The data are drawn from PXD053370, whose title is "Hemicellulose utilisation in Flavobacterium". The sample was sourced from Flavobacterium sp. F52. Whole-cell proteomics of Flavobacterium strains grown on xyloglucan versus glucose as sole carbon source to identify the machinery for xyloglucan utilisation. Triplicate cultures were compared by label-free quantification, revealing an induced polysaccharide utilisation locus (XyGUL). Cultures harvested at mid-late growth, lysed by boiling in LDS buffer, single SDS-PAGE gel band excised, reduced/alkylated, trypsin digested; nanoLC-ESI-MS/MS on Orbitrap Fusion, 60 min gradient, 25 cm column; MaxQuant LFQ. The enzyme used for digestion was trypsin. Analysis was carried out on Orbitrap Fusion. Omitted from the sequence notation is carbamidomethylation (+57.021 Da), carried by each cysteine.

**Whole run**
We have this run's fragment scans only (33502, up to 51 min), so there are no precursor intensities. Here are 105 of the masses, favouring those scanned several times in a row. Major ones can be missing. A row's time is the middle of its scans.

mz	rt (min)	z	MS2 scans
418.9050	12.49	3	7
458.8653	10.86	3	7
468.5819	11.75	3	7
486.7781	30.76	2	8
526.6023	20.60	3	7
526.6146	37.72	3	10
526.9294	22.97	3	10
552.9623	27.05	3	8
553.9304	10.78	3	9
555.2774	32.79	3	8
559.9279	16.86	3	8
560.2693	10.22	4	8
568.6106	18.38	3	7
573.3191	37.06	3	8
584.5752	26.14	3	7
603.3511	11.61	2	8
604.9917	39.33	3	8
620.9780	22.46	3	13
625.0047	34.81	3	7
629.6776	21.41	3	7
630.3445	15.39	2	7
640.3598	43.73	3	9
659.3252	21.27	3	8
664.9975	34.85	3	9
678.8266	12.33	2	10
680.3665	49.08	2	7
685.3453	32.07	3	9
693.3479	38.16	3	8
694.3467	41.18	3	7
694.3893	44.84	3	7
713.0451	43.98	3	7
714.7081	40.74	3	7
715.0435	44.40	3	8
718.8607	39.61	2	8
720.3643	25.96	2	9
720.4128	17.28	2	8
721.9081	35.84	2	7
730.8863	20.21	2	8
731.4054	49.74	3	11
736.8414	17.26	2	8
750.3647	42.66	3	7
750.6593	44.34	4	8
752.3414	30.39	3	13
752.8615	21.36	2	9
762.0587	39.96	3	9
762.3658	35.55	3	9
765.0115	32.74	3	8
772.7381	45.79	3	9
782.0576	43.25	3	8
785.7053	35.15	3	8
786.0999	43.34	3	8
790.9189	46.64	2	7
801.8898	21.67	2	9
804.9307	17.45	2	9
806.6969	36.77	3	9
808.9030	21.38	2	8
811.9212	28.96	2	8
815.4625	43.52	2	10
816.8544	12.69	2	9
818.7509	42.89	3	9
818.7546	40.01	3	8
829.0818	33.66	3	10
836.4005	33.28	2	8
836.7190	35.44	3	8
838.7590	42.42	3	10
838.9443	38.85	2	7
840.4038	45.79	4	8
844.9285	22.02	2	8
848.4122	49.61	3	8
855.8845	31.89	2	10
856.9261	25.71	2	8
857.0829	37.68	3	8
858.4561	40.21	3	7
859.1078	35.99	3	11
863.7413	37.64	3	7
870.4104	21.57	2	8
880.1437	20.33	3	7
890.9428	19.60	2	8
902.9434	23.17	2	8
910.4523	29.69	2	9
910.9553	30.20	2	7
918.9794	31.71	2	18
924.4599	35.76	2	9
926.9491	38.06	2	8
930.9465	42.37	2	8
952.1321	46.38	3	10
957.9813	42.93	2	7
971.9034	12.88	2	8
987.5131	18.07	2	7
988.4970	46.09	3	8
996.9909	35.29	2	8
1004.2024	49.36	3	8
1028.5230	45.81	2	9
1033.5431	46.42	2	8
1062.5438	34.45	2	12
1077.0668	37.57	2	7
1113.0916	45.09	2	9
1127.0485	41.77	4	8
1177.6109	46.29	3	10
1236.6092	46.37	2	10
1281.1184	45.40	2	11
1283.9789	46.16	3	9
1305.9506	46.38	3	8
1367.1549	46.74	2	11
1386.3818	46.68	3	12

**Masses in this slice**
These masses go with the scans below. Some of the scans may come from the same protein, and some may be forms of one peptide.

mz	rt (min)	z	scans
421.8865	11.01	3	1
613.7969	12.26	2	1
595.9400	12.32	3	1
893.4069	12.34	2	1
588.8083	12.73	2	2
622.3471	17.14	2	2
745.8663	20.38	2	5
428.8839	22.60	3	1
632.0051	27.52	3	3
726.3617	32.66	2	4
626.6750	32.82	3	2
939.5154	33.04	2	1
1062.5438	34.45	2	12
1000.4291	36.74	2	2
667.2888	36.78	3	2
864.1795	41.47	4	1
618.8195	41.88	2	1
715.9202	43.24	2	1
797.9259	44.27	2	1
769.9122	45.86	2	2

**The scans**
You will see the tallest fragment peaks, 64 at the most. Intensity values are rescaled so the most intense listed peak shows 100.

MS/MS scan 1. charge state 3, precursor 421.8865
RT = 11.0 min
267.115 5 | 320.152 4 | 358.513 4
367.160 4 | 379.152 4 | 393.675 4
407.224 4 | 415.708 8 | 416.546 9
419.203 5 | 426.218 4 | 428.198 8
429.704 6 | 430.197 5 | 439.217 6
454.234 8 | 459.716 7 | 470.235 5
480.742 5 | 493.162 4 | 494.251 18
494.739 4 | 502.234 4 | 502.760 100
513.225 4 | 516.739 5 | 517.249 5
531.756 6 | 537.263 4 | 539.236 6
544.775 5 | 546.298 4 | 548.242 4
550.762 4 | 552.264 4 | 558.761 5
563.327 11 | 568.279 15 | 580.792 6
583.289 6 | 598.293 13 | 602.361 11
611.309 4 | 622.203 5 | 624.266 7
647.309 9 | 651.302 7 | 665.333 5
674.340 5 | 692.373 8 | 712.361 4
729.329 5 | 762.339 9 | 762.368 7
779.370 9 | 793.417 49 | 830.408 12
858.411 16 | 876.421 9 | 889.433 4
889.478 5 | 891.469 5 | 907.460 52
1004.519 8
Peak identities: {"407.224": "y3", "454.234": "y7²⁺", "494.251": "y8-NH3²⁺", "502.760": "y8²⁺", "546.298": "y4-NH3", "550.762": "b9-NH3²⁺", "563.327": "y4", "568.279": "y9²⁺", "598.293": "int. PNTER", "692.373": "y5", "793.417": "y6", "907.460": "y7", "1004.519": "y8"}
Sequence: KMPNTERPYK
Match probability: 99%
Also possible: none in contention

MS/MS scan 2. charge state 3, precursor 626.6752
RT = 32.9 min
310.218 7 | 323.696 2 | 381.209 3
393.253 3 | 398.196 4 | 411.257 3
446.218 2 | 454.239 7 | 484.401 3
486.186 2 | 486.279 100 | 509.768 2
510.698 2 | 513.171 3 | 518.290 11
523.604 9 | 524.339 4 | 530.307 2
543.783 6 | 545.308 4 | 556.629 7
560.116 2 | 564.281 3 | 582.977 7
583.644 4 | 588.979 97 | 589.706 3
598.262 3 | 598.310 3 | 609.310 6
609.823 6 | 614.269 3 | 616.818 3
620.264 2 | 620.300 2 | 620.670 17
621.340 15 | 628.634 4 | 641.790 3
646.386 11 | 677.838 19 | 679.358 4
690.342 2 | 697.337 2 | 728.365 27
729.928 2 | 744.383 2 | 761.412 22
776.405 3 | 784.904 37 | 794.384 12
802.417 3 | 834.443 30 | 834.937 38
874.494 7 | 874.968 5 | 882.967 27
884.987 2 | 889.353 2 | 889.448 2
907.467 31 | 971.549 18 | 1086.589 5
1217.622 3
Peak identities: {"323.696": "y5²⁺", "381.209": "y6²⁺", "411.257": "int. PVLT", "454.239": "b8²⁺", "486.279": "y8²⁺", "518.290": "y4", "523.604": "y13³⁺", "524.339": "b5", "543.783": "y9²⁺", "556.629": "y14³⁺", "588.979": "y15³⁺", "609.310": "y10²⁺", "616.818": "b11²⁺", "620.670": "precursor-H2O³⁺", "646.386": "y5", "677.838": "y11²⁺", "679.358": "int. PVLTHM", "728.365": "y12²⁺", "744.383": "y6-NH3", "761.412": "y6", "784.904": "y13²⁺", "834.443": "y14²⁺", "834.937": "y14²⁺ isotope", "874.494": "y7", "882.967": "y15²⁺", "889.448": "b8-H2O", "907.467": "b8", "971.549": "y8", "1086.589": "y9", "1217.622": "y10"}
Sequence: LPVLTHMDPLDKETLR
Match probability: 99%
Also possible: none in contention

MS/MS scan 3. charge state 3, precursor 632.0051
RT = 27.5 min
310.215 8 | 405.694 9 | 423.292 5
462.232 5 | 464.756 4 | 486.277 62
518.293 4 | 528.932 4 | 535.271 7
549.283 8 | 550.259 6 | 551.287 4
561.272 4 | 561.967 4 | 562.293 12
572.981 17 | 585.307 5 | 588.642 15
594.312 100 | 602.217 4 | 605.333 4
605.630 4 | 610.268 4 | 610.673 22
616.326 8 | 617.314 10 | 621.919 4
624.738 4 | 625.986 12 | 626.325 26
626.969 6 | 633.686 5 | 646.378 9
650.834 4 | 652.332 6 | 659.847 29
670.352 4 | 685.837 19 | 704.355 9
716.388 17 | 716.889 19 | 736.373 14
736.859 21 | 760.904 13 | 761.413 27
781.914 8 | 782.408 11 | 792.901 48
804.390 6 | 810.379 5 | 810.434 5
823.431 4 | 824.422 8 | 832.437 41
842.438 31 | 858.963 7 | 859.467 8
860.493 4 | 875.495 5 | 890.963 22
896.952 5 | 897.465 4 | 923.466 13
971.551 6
Compared with scan 2, the neutral mass is about 15.99 Da heavier. The peaks in common include scan 2's y4, y5, y6, y8 and y8²⁺. Moved by the same mass, divided by the ion's charge: scan 2's b8 to 923.466, b8²⁺ to 462.232, y10²⁺ to 617.314, y11²⁺ to 685.837, y12²⁺ to 736.373.
Peak identities: {"310.215": "b3", "423.292": "b4", "462.232": "b8²⁺", "486.277": "y8²⁺", "518.293": "y4", "535.271": "y9-NH3²⁺", "585.307": "y10-CH4SO²⁺", "594.312": "y15³⁺", "610.673": "precursor-CH4SO³⁺", "617.314": "y10²⁺", "626.325": "precursor-NH3³⁺", "646.378": "y5", "685.837": "y11²⁺", "736.373": "y12²⁺", "760.904": "y13-CH4SO²⁺", "761.413": "y6", "792.901": "y13²⁺", "810.434": "y14-CH4SO²⁺", "842.438": "y14²⁺", "858.963": "y15-CH4SO²⁺", "859.467": "b8-CH4SO", "890.963": "y15²⁺", "923.466": "b8", "971.551": "y8"}
Sequence: LPVLTHM[Oxidation]DPLDKETLR
Match probability: 99%
Also possible: none in contention

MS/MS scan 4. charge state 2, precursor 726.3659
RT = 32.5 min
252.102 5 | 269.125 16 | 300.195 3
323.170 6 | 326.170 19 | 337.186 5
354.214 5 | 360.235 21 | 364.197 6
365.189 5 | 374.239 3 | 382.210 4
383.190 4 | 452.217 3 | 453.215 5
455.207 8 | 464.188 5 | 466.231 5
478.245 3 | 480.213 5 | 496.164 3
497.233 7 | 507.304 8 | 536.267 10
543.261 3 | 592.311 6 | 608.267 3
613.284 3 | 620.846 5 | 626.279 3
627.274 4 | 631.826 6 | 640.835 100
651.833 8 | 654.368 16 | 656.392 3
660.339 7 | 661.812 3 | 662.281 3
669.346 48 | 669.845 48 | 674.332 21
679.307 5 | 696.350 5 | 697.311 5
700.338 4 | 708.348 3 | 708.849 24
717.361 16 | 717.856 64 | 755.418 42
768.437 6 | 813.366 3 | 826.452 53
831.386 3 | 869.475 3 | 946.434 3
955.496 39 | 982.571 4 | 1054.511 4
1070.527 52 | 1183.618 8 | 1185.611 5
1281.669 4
Peak identities: {"252.102": "b3-NH3", "269.125": "b3", "326.170": "int. PLD", "354.214": "a4", "360.235": "y3", "364.197": "b4-H2O", "365.189": "b4-NH3", "382.210": "b4", "383.190": "int. GPLD", "453.215": "int. TFFG", "478.245": "y8²⁺", "480.213": "b5-NH3", "497.233": "b5", "507.304": "y4", "592.311": "y10²⁺", "608.267": "b6-H2O", "626.279": "b6", "631.826": "y11-H2O²⁺", "640.835": "y11²⁺", "654.368": "y5", "660.339": "y12-H2O²⁺", "669.346": "y12²⁺", "669.845": "y12²⁺ isotope", "679.307": "b7-H2O", "697.311": "b7", "717.361": "precursor-H2O²⁺", "717.856": "precursor-NH3²⁺", "755.418": "y6", "826.452": "y7", "955.496": "y8", "1070.527": "y9", "1183.618": "y10"}
Sequence: NGPLDEATFFGKR
Match probability: 99%
Also possible: none in contention

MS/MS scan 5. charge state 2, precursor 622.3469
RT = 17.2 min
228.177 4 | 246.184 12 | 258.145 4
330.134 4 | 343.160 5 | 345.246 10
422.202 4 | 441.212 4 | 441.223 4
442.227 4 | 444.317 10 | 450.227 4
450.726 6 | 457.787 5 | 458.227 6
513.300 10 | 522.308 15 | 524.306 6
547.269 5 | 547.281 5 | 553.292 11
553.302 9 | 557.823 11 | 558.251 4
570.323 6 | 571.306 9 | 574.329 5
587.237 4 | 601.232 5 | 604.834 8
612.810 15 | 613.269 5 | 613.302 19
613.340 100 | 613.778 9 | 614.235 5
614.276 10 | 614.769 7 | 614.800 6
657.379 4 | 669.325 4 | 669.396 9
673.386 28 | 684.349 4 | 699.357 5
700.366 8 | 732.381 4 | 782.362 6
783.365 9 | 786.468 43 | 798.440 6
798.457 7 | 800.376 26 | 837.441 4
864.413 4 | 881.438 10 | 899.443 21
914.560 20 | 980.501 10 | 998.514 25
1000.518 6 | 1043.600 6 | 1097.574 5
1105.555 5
Peak identities: {"246.184": "y2", "258.145": "int. EK", "330.134": "b3", "343.160": "int. LND", "345.246": "y3", "441.223": "b8-H2O²⁺", "442.227": "int. LNDV", "444.317": "y4", "450.227": "b8²⁺", "457.787": "y8²⁺", "458.227": "b4", "513.300": "y9-H2O²⁺", "522.308": "y9²⁺", "553.302": "b5-H2O", "557.823": "y10²⁺", "571.306": "b5", "613.340": "precursor-H2O²⁺", "673.386": "y6", "782.362": "b7-H2O", "786.468": "y7", "800.376": "b7", "881.438": "b8-H2O", "899.443": "b8", "914.560": "y8", "980.501": "b9-H2O", "998.514": "b9", "1043.600": "y9", "1097.574": "b10"}
Sequence: EAEKLNDVVVK
Match probability: 99%
Also possible: none in contention

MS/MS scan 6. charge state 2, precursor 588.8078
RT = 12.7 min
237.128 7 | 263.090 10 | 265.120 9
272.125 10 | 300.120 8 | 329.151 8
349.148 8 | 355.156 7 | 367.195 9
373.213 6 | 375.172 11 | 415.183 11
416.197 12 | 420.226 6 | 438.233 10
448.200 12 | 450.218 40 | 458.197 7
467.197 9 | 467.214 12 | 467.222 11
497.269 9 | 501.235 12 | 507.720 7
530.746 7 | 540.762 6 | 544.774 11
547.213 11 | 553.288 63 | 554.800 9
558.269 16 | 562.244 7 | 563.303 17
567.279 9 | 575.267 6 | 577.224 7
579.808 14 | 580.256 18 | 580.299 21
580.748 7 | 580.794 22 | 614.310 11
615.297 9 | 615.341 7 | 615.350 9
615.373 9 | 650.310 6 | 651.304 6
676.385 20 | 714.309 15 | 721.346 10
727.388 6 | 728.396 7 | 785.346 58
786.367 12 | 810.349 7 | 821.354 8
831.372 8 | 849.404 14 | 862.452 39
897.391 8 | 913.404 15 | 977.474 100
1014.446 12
Peak identities: {"355.156": "b4-NH3", "415.183": "int. DGEL", "450.218": "y4", "501.235": "b5", "544.774": "y10-NH3²⁺", "553.288": "y10²⁺", "563.303": "y5", "579.808": "precursor-H2O²⁺", "580.299": "precursor-NH3²⁺", "614.310": "b6", "676.385": "y6", "727.388": "b7", "862.452": "y8", "977.474": "y9"}
Sequence: AKDGELISSEK
Match probability: 99%
Also possible: none in contention

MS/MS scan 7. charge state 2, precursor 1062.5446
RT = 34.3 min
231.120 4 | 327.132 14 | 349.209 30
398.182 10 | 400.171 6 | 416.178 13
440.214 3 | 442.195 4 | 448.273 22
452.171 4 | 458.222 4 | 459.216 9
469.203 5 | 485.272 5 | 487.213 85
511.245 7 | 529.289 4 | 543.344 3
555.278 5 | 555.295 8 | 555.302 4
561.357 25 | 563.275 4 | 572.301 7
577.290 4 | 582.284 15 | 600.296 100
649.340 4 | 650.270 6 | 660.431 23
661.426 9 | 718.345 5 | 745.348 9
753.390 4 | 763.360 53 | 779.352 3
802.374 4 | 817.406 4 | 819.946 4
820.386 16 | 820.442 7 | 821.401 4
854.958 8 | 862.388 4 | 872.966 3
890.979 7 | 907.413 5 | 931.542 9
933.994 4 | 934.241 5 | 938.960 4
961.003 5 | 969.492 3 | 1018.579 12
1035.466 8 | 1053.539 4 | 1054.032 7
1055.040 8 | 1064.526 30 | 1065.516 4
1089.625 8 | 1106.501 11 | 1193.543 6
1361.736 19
Peak identities: {"327.132": "b4-H2O", "349.209": "y3", "416.178": "b5", "448.273": "y4", "459.216": "a6", "469.203": "b6-H2O", "487.213": "b6", "543.344": "y5-H2O", "561.357": "y5", "572.301": "a7", "582.284": "b7-H2O", "600.296": "b7", "660.431": "y6", "745.348": "b8-H2O", "753.390": "y15-H2O²⁺", "763.360": "b8", "802.374": "b9-H2O", "820.386": "b9", "907.413": "b10", "1035.466": "b11", "1053.539": "precursor-NH3²⁺", "1054.032": "precursor-NH3²⁺ isotope", "1106.501": "b12", "1193.543": "b13"}
Sequence: DAASAAIYGSQASNGVVLVTTK isolated at M+1
Match probability: 90%
Also possible: none in contention

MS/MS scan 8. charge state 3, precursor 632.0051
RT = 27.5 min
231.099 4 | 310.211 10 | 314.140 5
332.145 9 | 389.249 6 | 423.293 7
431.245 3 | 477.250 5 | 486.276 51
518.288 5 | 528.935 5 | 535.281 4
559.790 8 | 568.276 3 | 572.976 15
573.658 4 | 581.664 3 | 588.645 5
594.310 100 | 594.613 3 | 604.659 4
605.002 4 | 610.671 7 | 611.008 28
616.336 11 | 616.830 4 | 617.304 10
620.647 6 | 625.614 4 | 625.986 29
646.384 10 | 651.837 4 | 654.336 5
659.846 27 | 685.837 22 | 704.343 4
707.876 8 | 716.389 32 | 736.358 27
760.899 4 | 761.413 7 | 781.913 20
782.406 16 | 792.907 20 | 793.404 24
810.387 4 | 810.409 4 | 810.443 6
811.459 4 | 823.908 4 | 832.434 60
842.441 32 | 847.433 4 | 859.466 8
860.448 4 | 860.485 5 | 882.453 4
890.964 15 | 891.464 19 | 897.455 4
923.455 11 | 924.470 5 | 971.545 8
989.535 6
Same precursor as scan 3 and at about the same time. Shared peaks include scan 3's y8²⁺, y10²⁺, y11²⁺, y12²⁺, y13²⁺, y14²⁺, y15²⁺ and y15³⁺.
Peak identities: {"310.211": "b3", "389.249": "y3", "423.293": "b4", "486.276": "y8²⁺", "518.288": "y4", "528.935": "y13³⁺", "535.281": "y9-NH3²⁺", "594.310": "y15³⁺", "610.671": "precursor-CH4SO³⁺", "617.304": "y10²⁺", "646.384": "y5", "685.837": "y11²⁺", "736.358": "y12²⁺", "760.899": "y13-CH4SO²⁺", "761.413": "y6", "792.907": "y13²⁺", "793.404": "y13²⁺ isotope", "842.441": "y14²⁺", "859.466": "b8-CH4SO", "860.448": "b15²⁺", "882.453": "y15-NH3²⁺", "890.964": "y15²⁺", "891.464": "y15²⁺ isotope", "923.455": "b8", "971.545": "y8"}
Sequence: LPVLTHM[Oxidation]DPLDKETLR
Match probability: 99%
Also possible: none in contention

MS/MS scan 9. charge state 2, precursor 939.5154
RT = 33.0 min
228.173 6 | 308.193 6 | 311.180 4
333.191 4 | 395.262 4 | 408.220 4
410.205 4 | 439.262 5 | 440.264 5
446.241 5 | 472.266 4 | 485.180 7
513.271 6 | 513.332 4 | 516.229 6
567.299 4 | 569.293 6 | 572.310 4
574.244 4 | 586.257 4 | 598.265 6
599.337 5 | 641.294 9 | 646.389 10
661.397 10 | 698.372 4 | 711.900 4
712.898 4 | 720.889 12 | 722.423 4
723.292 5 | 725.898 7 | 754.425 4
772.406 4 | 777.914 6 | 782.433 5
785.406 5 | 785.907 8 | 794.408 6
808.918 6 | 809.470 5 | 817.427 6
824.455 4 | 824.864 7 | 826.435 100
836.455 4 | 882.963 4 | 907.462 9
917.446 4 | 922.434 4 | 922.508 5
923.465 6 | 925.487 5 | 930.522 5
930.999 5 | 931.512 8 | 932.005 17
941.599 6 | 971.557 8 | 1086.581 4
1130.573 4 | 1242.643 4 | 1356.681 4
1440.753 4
Same neutral mass as scan 2, in a different charge state and at about the same time. Shared peaks include scan 2's b8, y5, y8, y9 and y15²⁺.
Peak identities: {"646.389": "y5", "661.397": "b6", "882.963": "y15²⁺", "907.462": "b8", "930.522": "precursor-H2O²⁺", "930.999": "precursor-NH3²⁺", "971.557": "y8", "1086.581": "y9"}
Sequence: LPVLTHMDPLDKETLR
Match probability: 90%
Also possible: none in contention

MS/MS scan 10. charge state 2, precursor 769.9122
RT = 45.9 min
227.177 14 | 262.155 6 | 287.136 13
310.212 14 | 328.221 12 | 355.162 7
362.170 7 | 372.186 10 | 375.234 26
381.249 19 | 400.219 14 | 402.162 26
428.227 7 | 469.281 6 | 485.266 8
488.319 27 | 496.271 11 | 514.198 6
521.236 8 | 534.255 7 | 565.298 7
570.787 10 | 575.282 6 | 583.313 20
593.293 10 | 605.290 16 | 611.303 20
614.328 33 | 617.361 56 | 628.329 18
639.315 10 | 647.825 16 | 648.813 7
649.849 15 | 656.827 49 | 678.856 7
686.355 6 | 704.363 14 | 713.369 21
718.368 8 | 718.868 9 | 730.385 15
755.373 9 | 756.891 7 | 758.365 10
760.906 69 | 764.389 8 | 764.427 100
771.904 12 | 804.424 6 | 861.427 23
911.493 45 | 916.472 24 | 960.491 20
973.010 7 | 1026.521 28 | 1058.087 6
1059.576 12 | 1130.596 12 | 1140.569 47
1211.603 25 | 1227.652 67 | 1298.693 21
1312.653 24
Peak identities: {"227.177": "b2", "262.155": "y2", "287.136": "int. TAN", "310.212": "b3-H2O", "328.221": "b3", "375.234": "y3", "381.249": "b4-H2O", "400.219": "int. LTAN", "402.162": "int. TAND", "488.319": "y4", "496.271": "b5-NH3", "570.787": "y9²⁺", "611.303": "b6-NH3", "617.361": "y5", "628.329": "b6", "647.825": "y11-H2O²⁺", "656.827": "y11²⁺", "704.363": "y12-H2O²⁺", "713.369": "y12²⁺", "758.365": "b7-NH3", "760.906": "precursor-H2O²⁺", "764.427": "y6", "911.493": "y7", "1026.521": "y8", "1140.569": "y9", "1211.603": "y10", "1312.653": "y11"}
Sequence: LLTANDFFELLSR
Match probability: 99%
Also possible: none in contention
Source protein: C4-dicarboxylate transport protein (dctA_1, A0AAC9GII9, Flavobacterium anhuiense)

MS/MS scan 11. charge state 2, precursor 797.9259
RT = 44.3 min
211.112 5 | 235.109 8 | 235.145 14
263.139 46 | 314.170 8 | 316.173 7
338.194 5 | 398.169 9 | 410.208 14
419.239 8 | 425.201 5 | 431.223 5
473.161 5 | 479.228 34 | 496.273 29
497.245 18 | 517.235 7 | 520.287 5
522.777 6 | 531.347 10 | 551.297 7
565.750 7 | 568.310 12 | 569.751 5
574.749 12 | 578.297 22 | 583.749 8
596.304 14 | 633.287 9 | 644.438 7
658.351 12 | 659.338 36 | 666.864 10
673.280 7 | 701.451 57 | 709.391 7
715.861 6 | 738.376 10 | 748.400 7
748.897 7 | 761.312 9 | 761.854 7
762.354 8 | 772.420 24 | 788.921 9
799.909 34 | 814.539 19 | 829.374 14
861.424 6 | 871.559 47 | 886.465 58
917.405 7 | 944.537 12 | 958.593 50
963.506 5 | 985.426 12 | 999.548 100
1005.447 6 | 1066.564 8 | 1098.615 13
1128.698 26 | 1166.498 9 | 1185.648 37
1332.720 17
Peak identities: {"235.109": "int. FS", "235.145": "a2", "263.139": "b2", "398.169": "int. YFS", "410.208": "b3", "479.228": "b4-H2O", "496.273": "y4", "497.245": "b4", "568.310": "a5", "578.297": "b5-H2O", "596.304": "b5", "658.351": "y11-NH3²⁺", "659.338": "y5", "666.864": "y11²⁺", "709.391": "b6", "748.400": "y12²⁺", "748.897": "y12²⁺ isotope", "772.420": "y6", "788.921": "precursor-H2O²⁺", "886.465": "y7", "999.548": "y8", "1098.615": "y9", "1185.648": "y10", "1332.720": "y11"}
Sequence: VYFSVLNLYTFTK
Match probability: 99%
Also possible: none in contention
Apparently also in the isolation window: DKPMDELSSYVGISGLGLTLGIK, 3+, precursor 798.42. Ions: y5 531.347, y7 701.451, y8 814.539, b7 829.374, y9 871.559, y10 958.593, y12 1128.698, b10 1166.498

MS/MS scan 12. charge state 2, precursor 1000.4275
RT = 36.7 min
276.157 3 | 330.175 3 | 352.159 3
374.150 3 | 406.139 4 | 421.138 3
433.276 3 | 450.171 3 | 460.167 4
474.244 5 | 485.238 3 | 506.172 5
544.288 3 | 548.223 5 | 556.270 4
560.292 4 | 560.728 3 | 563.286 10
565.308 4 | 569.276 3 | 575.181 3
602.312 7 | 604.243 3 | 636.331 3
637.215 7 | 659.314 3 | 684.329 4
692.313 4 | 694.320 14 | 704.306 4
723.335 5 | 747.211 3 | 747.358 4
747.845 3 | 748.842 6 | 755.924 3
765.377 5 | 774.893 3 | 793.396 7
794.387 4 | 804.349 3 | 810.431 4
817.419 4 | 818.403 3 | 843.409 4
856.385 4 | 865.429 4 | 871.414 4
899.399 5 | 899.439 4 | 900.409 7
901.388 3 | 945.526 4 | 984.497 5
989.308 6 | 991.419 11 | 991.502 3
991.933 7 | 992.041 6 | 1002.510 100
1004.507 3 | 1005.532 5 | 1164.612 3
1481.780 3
Peak identities: {"506.172": "b5", "556.270": "y10-H2O²⁺", "563.286": "y5", "604.243": "b11²⁺", "637.215": "b6", "694.320": "y6", "747.845": "y13²⁺", "793.396": "y7", "899.399": "y16²⁺", "991.419": "precursor-H2O²⁺", "991.933": "precursor-NH3²⁺"}
Sequence: SDSSEMYAQHAVMGMLDK
Match probability: 90%
Also possible: none in contention

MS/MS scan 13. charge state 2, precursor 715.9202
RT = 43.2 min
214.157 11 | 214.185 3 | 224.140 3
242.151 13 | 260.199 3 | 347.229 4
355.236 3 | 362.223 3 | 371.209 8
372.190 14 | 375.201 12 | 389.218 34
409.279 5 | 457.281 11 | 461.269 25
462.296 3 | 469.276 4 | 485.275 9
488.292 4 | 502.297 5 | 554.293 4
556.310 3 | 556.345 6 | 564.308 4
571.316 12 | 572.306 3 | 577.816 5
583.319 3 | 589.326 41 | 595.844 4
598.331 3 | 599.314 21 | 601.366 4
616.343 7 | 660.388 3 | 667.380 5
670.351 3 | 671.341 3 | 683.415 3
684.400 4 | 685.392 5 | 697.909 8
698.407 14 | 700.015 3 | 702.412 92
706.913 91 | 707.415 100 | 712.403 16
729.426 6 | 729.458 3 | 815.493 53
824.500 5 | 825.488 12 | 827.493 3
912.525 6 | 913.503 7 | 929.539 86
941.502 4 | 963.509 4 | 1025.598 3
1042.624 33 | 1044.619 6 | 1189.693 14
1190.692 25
Peak identities: {"214.157": "a2", "224.140": "b2-H2O", "242.151": "b2", "260.199": "y2", "347.229": "y3", "355.236": "int. IIQ", "371.209": "b3-H2O", "372.190": "b3-NH3", "375.201": "int. FLN", "389.218": "b3", "461.269": "y4", "469.276": "int. NIIQ", "485.275": "b4-NH3", "502.297": "b4", "571.316": "y5-H2O", "572.306": "y5-NH3", "589.326": "y5", "598.331": "b5-H2O", "599.314": "b5-NH3", "616.343": "b5", "684.400": "y6-H2O", "685.392": "y6-NH3", "702.412": "y6", "706.913": "precursor-H2O²⁺", "707.415": "precursor-NH3²⁺", "712.403": "b6-NH3", "729.426": "b6", "815.493": "y7", "824.500": "b7-H2O", "825.488": "b7-NH3", "912.525": "y8-NH3", "929.539": "y8", "1025.598": "y9-NH3", "1042.624": "y9", "1189.693": "y10"}
Sequence: QLFLNIIQNSLK
Match probability: 99%
Also possible: none in contention

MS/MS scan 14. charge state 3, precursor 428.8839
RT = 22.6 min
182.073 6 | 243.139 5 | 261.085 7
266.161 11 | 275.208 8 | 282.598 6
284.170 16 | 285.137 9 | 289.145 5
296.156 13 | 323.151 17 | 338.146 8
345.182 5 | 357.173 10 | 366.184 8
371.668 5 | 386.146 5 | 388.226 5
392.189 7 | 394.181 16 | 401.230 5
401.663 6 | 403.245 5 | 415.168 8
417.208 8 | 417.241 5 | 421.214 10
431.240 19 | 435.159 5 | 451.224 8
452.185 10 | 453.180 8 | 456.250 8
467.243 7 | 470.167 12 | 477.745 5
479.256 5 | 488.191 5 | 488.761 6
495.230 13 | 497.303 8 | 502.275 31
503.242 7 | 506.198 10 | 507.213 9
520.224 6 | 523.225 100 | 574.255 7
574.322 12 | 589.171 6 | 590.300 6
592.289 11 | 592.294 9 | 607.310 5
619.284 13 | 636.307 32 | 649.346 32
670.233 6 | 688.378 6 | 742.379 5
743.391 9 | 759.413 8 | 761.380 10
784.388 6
Peak identities: {"266.161": "y2-H2O", "284.170": "y2", "323.151": "b3", "338.146": "int. HAE", "392.189": "b7²⁺", "394.181": "b4", "431.240": "y3", "452.185": "int. NHAE", "495.230": "a5", "502.275": "y4", "503.242": "int. FAFH", "506.198": "b5-NH3", "523.225": "b5", "607.310": "y10²⁺", "619.284": "b6-NH3", "636.307": "b6", "649.346": "y5"}
Sequence: ANHAELFAFHK
Match probability: 90%
Also possible: none in contention

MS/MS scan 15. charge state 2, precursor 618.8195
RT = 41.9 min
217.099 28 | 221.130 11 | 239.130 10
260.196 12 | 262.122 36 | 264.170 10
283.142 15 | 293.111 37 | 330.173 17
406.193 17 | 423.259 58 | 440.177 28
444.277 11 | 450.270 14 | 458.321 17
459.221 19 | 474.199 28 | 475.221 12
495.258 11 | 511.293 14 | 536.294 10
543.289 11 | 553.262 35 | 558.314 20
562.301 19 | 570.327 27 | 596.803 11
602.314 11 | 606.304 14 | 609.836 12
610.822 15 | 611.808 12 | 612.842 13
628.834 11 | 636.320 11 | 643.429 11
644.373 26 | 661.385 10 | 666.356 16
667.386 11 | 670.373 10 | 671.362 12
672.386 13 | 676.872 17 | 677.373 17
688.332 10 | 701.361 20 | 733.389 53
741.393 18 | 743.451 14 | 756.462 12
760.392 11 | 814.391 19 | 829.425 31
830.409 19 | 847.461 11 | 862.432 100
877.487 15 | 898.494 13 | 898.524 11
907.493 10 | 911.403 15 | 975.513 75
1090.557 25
Peak identities: {"260.196": "y2", "262.122": "b2", "406.193": "int. LEY", "423.259": "y3", "440.177": "int. EYF", "474.199": "int. YFY", "553.262": "int. LEYF", "570.327": "y4", "733.389": "y5", "862.432": "y6", "975.513": "y7"}
Sequence: FNLEYFYLK
Match probability: 99%
Also possible: none in contention

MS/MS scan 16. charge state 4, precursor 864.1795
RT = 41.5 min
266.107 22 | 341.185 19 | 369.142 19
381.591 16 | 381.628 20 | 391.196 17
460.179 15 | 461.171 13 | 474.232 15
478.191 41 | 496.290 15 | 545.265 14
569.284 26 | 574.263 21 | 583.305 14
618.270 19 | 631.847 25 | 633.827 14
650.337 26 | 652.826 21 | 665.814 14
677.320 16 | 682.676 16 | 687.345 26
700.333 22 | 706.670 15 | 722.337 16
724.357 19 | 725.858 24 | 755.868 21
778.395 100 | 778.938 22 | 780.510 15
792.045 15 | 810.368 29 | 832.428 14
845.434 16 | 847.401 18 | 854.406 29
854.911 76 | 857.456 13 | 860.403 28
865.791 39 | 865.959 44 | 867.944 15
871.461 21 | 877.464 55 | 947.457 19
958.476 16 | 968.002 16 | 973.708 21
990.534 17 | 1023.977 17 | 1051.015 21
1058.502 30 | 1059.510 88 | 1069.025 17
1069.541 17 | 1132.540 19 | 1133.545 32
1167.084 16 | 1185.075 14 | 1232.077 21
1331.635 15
Peak identities: {"650.337": "y6", "778.395": "y8", "877.464": "y9", "990.534": "y10", "1058.502": "b19²⁺", "1232.077": "b22²⁺"}
Sequence: TALSFFDDKKHDWVAEPGAFEAIVGASSTDIK isolated at M+1
Match probability: 60%
Also possible: none in contention

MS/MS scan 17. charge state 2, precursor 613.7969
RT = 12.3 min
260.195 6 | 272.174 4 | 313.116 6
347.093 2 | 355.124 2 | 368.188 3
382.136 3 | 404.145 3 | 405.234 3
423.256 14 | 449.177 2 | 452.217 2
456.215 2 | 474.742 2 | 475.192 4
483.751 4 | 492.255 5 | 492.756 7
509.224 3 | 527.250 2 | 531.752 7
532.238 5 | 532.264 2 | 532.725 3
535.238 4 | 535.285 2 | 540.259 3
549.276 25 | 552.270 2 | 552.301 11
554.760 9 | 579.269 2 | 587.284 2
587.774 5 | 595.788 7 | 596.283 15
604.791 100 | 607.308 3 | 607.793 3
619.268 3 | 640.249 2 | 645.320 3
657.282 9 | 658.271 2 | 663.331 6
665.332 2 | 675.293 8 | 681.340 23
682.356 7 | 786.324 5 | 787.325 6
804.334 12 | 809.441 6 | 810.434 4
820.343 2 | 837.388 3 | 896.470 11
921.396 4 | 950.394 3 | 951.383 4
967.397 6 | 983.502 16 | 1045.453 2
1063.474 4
Peak identities: {"260.195": "y2", "313.116": "b3-H2O", "423.256": "y3", "475.192": "b8-H2O²⁺", "492.255": "y8²⁺", "535.238": "int. EEYL", "549.276": "y9²⁺", "552.301": "y4", "604.791": "precursor-H2O²⁺", "657.282": "b6-H2O", "658.271": "b6-NH3", "663.331": "y5-H2O", "675.293": "b6", "681.340": "y5", "786.324": "b7-H2O", "804.334": "b7", "809.441": "y6", "896.470": "y7", "967.397": "b8", "983.502": "y8"}
Sequence: ENSSKEEYLK
Match probability: 99%
Also possible: none in contention

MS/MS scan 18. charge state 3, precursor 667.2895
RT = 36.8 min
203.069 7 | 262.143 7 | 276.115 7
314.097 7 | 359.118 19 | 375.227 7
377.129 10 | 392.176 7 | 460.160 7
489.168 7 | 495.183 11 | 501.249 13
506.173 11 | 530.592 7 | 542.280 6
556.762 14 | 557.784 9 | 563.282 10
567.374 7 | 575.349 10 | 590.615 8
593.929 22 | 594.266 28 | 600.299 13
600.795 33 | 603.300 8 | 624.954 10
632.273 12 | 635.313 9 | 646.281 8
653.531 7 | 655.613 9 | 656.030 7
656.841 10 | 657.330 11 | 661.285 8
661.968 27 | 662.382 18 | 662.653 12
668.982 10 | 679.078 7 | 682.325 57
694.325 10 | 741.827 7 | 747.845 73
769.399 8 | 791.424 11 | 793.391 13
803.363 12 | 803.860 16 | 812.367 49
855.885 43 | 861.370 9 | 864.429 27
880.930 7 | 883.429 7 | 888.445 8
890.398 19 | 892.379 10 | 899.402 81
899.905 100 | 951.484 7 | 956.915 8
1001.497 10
The same neutral mass as scan 12, in a different charge state and at about the same time. Recurring here: that scan's b5, y5, y6, y7, y13²⁺ and y16²⁺.
Peak identities: {"203.069": "b2", "262.143": "y2", "359.118": "b4-H2O", "375.227": "y3", "377.129": "b4", "501.249": "y9²⁺", "506.173": "b5", "556.762": "y10-NH3²⁺", "563.282": "y5", "600.795": "y11²⁺", "661.285": "precursor-H2O³⁺", "682.325": "y12²⁺", "694.325": "y6", "747.845": "y13²⁺", "793.391": "y7", "803.363": "y14-H2O²⁺", "803.860": "y14-NH3²⁺", "812.367": "y14²⁺", "855.885": "y15²⁺", "864.429": "y8", "890.398": "y16-H2O²⁺", "899.402": "y16²⁺", "899.905": "y16²⁺ isotope", "956.915": "y17²⁺", "1001.497": "y9"}
Sequence: SDSSEMYAQHAVMGMLDK
Match probability: 99%
Also possible: none in contention

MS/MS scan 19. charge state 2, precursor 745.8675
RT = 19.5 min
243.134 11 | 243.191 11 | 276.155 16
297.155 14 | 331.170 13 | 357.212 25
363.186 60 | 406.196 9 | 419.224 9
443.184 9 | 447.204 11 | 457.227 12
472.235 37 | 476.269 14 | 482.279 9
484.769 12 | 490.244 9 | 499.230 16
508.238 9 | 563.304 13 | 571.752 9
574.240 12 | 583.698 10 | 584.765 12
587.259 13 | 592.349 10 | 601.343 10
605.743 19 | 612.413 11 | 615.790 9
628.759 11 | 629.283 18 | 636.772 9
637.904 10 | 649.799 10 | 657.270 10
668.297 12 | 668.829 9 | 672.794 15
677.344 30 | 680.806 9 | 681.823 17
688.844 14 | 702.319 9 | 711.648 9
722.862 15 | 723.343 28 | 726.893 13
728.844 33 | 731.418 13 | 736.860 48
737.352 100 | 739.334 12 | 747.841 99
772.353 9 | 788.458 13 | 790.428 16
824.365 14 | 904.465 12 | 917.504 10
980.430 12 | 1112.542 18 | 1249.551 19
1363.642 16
Peak identities: {"276.155": "y2", "357.212": "b3", "363.186": "y3", "472.235": "b4", "476.269": "y4", "499.230": "b9-H2O²⁺", "508.238": "b9²⁺", "563.304": "y5", "587.259": "b5", "677.344": "y6", "681.823": "y12²⁺", "736.860": "precursor-H2O²⁺", "737.352": "precursor-NH3²⁺", "790.428": "y7", "904.465": "y8", "1249.551": "y11"}
Sequence: KLDDDNLNSLSEK
Match probability: 99%
Also possible: none in contention

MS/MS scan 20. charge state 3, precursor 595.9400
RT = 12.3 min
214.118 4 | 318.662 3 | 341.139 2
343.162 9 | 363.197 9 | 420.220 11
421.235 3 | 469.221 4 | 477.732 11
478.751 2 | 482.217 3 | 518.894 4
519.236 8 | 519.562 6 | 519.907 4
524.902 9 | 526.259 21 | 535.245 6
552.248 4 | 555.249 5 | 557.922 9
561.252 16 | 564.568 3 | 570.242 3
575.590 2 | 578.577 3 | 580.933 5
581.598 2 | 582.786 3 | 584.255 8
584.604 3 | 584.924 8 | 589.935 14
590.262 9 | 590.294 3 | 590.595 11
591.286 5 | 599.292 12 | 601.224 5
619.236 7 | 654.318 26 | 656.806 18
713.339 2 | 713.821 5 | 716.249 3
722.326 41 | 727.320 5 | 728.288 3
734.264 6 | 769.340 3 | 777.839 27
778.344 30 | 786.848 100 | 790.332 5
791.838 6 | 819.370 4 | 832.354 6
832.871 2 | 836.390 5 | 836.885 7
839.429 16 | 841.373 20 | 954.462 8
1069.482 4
Peak identities: {"214.118": "b2", "318.662": "y5-H2O²⁺", "343.162": "b3", "363.197": "y3", "420.220": "y7²⁺", "469.221": "y8-NH3²⁺", "477.732": "y8²⁺", "524.902": "y13³⁺", "526.259": "y4", "535.245": "y9²⁺", "557.922": "y14³⁺", "589.935": "precursor-H2O³⁺", "590.262": "precursor-NH3³⁺", "590.294": "y10-H2O²⁺", "590.595": "precursor-NH3³⁺ isotope", "599.292": "y10²⁺", "654.318": "y5", "656.806": "y11²⁺", "713.821": "y12-NH3²⁺", "722.326": "y12²⁺", "777.839": "y13-H2O²⁺", "778.344": "y13-NH3²⁺", "786.848": "y13²⁺", "832.354": "b7", "836.390": "y14²⁺", "836.885": "y14²⁺ isotope", "839.429": "y7", "954.462": "y8", "1069.482": "y9"}
Sequence: NVEMDKDN[Deamidated]GKQYSTR
Match probability: 99%
Also possible: none in contention

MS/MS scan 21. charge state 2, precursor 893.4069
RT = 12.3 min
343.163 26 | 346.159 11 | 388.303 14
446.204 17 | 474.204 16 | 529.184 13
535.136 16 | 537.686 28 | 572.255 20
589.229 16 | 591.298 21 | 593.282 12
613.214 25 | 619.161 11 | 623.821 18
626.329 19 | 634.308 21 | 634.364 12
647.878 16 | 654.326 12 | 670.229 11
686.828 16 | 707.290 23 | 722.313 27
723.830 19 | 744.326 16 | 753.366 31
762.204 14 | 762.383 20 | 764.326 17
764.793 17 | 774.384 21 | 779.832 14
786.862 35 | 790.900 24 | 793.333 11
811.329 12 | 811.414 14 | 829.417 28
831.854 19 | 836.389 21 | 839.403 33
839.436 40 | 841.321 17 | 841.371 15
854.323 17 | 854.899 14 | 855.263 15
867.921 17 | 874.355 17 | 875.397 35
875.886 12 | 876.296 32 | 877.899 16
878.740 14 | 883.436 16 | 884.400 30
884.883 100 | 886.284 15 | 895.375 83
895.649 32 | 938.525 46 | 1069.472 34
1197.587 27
The same neutral mass as scan 20, in a different charge state and at about the same time. Recurring here: that scan's b3, y5, y7, y9, y13²⁺ and y14²⁺.
Peak identities: {"343.163": "b3", "474.204": "b4", "589.229": "b5", "654.326": "y5", "786.862": "y13²⁺", "836.389": "y14²⁺", "839.436": "y7", "884.400": "precursor-H2O²⁺", "884.883": "precursor-NH3²⁺", "1069.472": "y9", "1197.587": "y10"}
Sequence: NVEMDKDN[Deamidated]GKQYSTR
Match probability: 98%
Also possible: none in contention

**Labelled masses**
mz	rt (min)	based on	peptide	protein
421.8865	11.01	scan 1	KMPNTERPYK	-
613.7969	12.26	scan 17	ENSSKEEYLK	-
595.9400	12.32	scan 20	NVEMDKDN[Deamidated]GKQYSTR	-
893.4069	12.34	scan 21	NVEMDKDN[Deamidated]GKQYSTR	-
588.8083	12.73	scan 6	AKDGELISSEK	-
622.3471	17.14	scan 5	EAEKLNDVVVK	-
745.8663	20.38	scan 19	KLDDDNLNSLSEK	-
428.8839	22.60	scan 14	ANHAELFAFHK	-
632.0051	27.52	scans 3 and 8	LPVLTHM[Oxidation]DPLDKETLR	-
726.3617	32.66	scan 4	NGPLDEATFFGKR	-
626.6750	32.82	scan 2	LPVLTHMDPLDKETLR	-
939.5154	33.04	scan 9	LPVLTHMDPLDKETLR	-
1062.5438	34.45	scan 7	DAASAAIYGSQASNGVVLVTTK isolated at M+1	-
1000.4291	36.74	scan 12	SDSSEMYAQHAVMGMLDK	-
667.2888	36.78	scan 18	SDSSEMYAQHAVMGMLDK	-
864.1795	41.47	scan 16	TALSFFDDKKHDWVAEPGAFEAIVGASSTDIK isolated at M+1 (uncertain)	-
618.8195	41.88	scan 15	FNLEYFYLK	-
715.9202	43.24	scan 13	QLFLNIIQNSLK	-
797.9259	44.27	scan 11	VYFSVLNLYTFTK	-
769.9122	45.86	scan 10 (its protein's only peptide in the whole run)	LLTANDFFELLSR	C4-dicarboxylate transport protein (A0AAC9GII9) (rests on one peptide)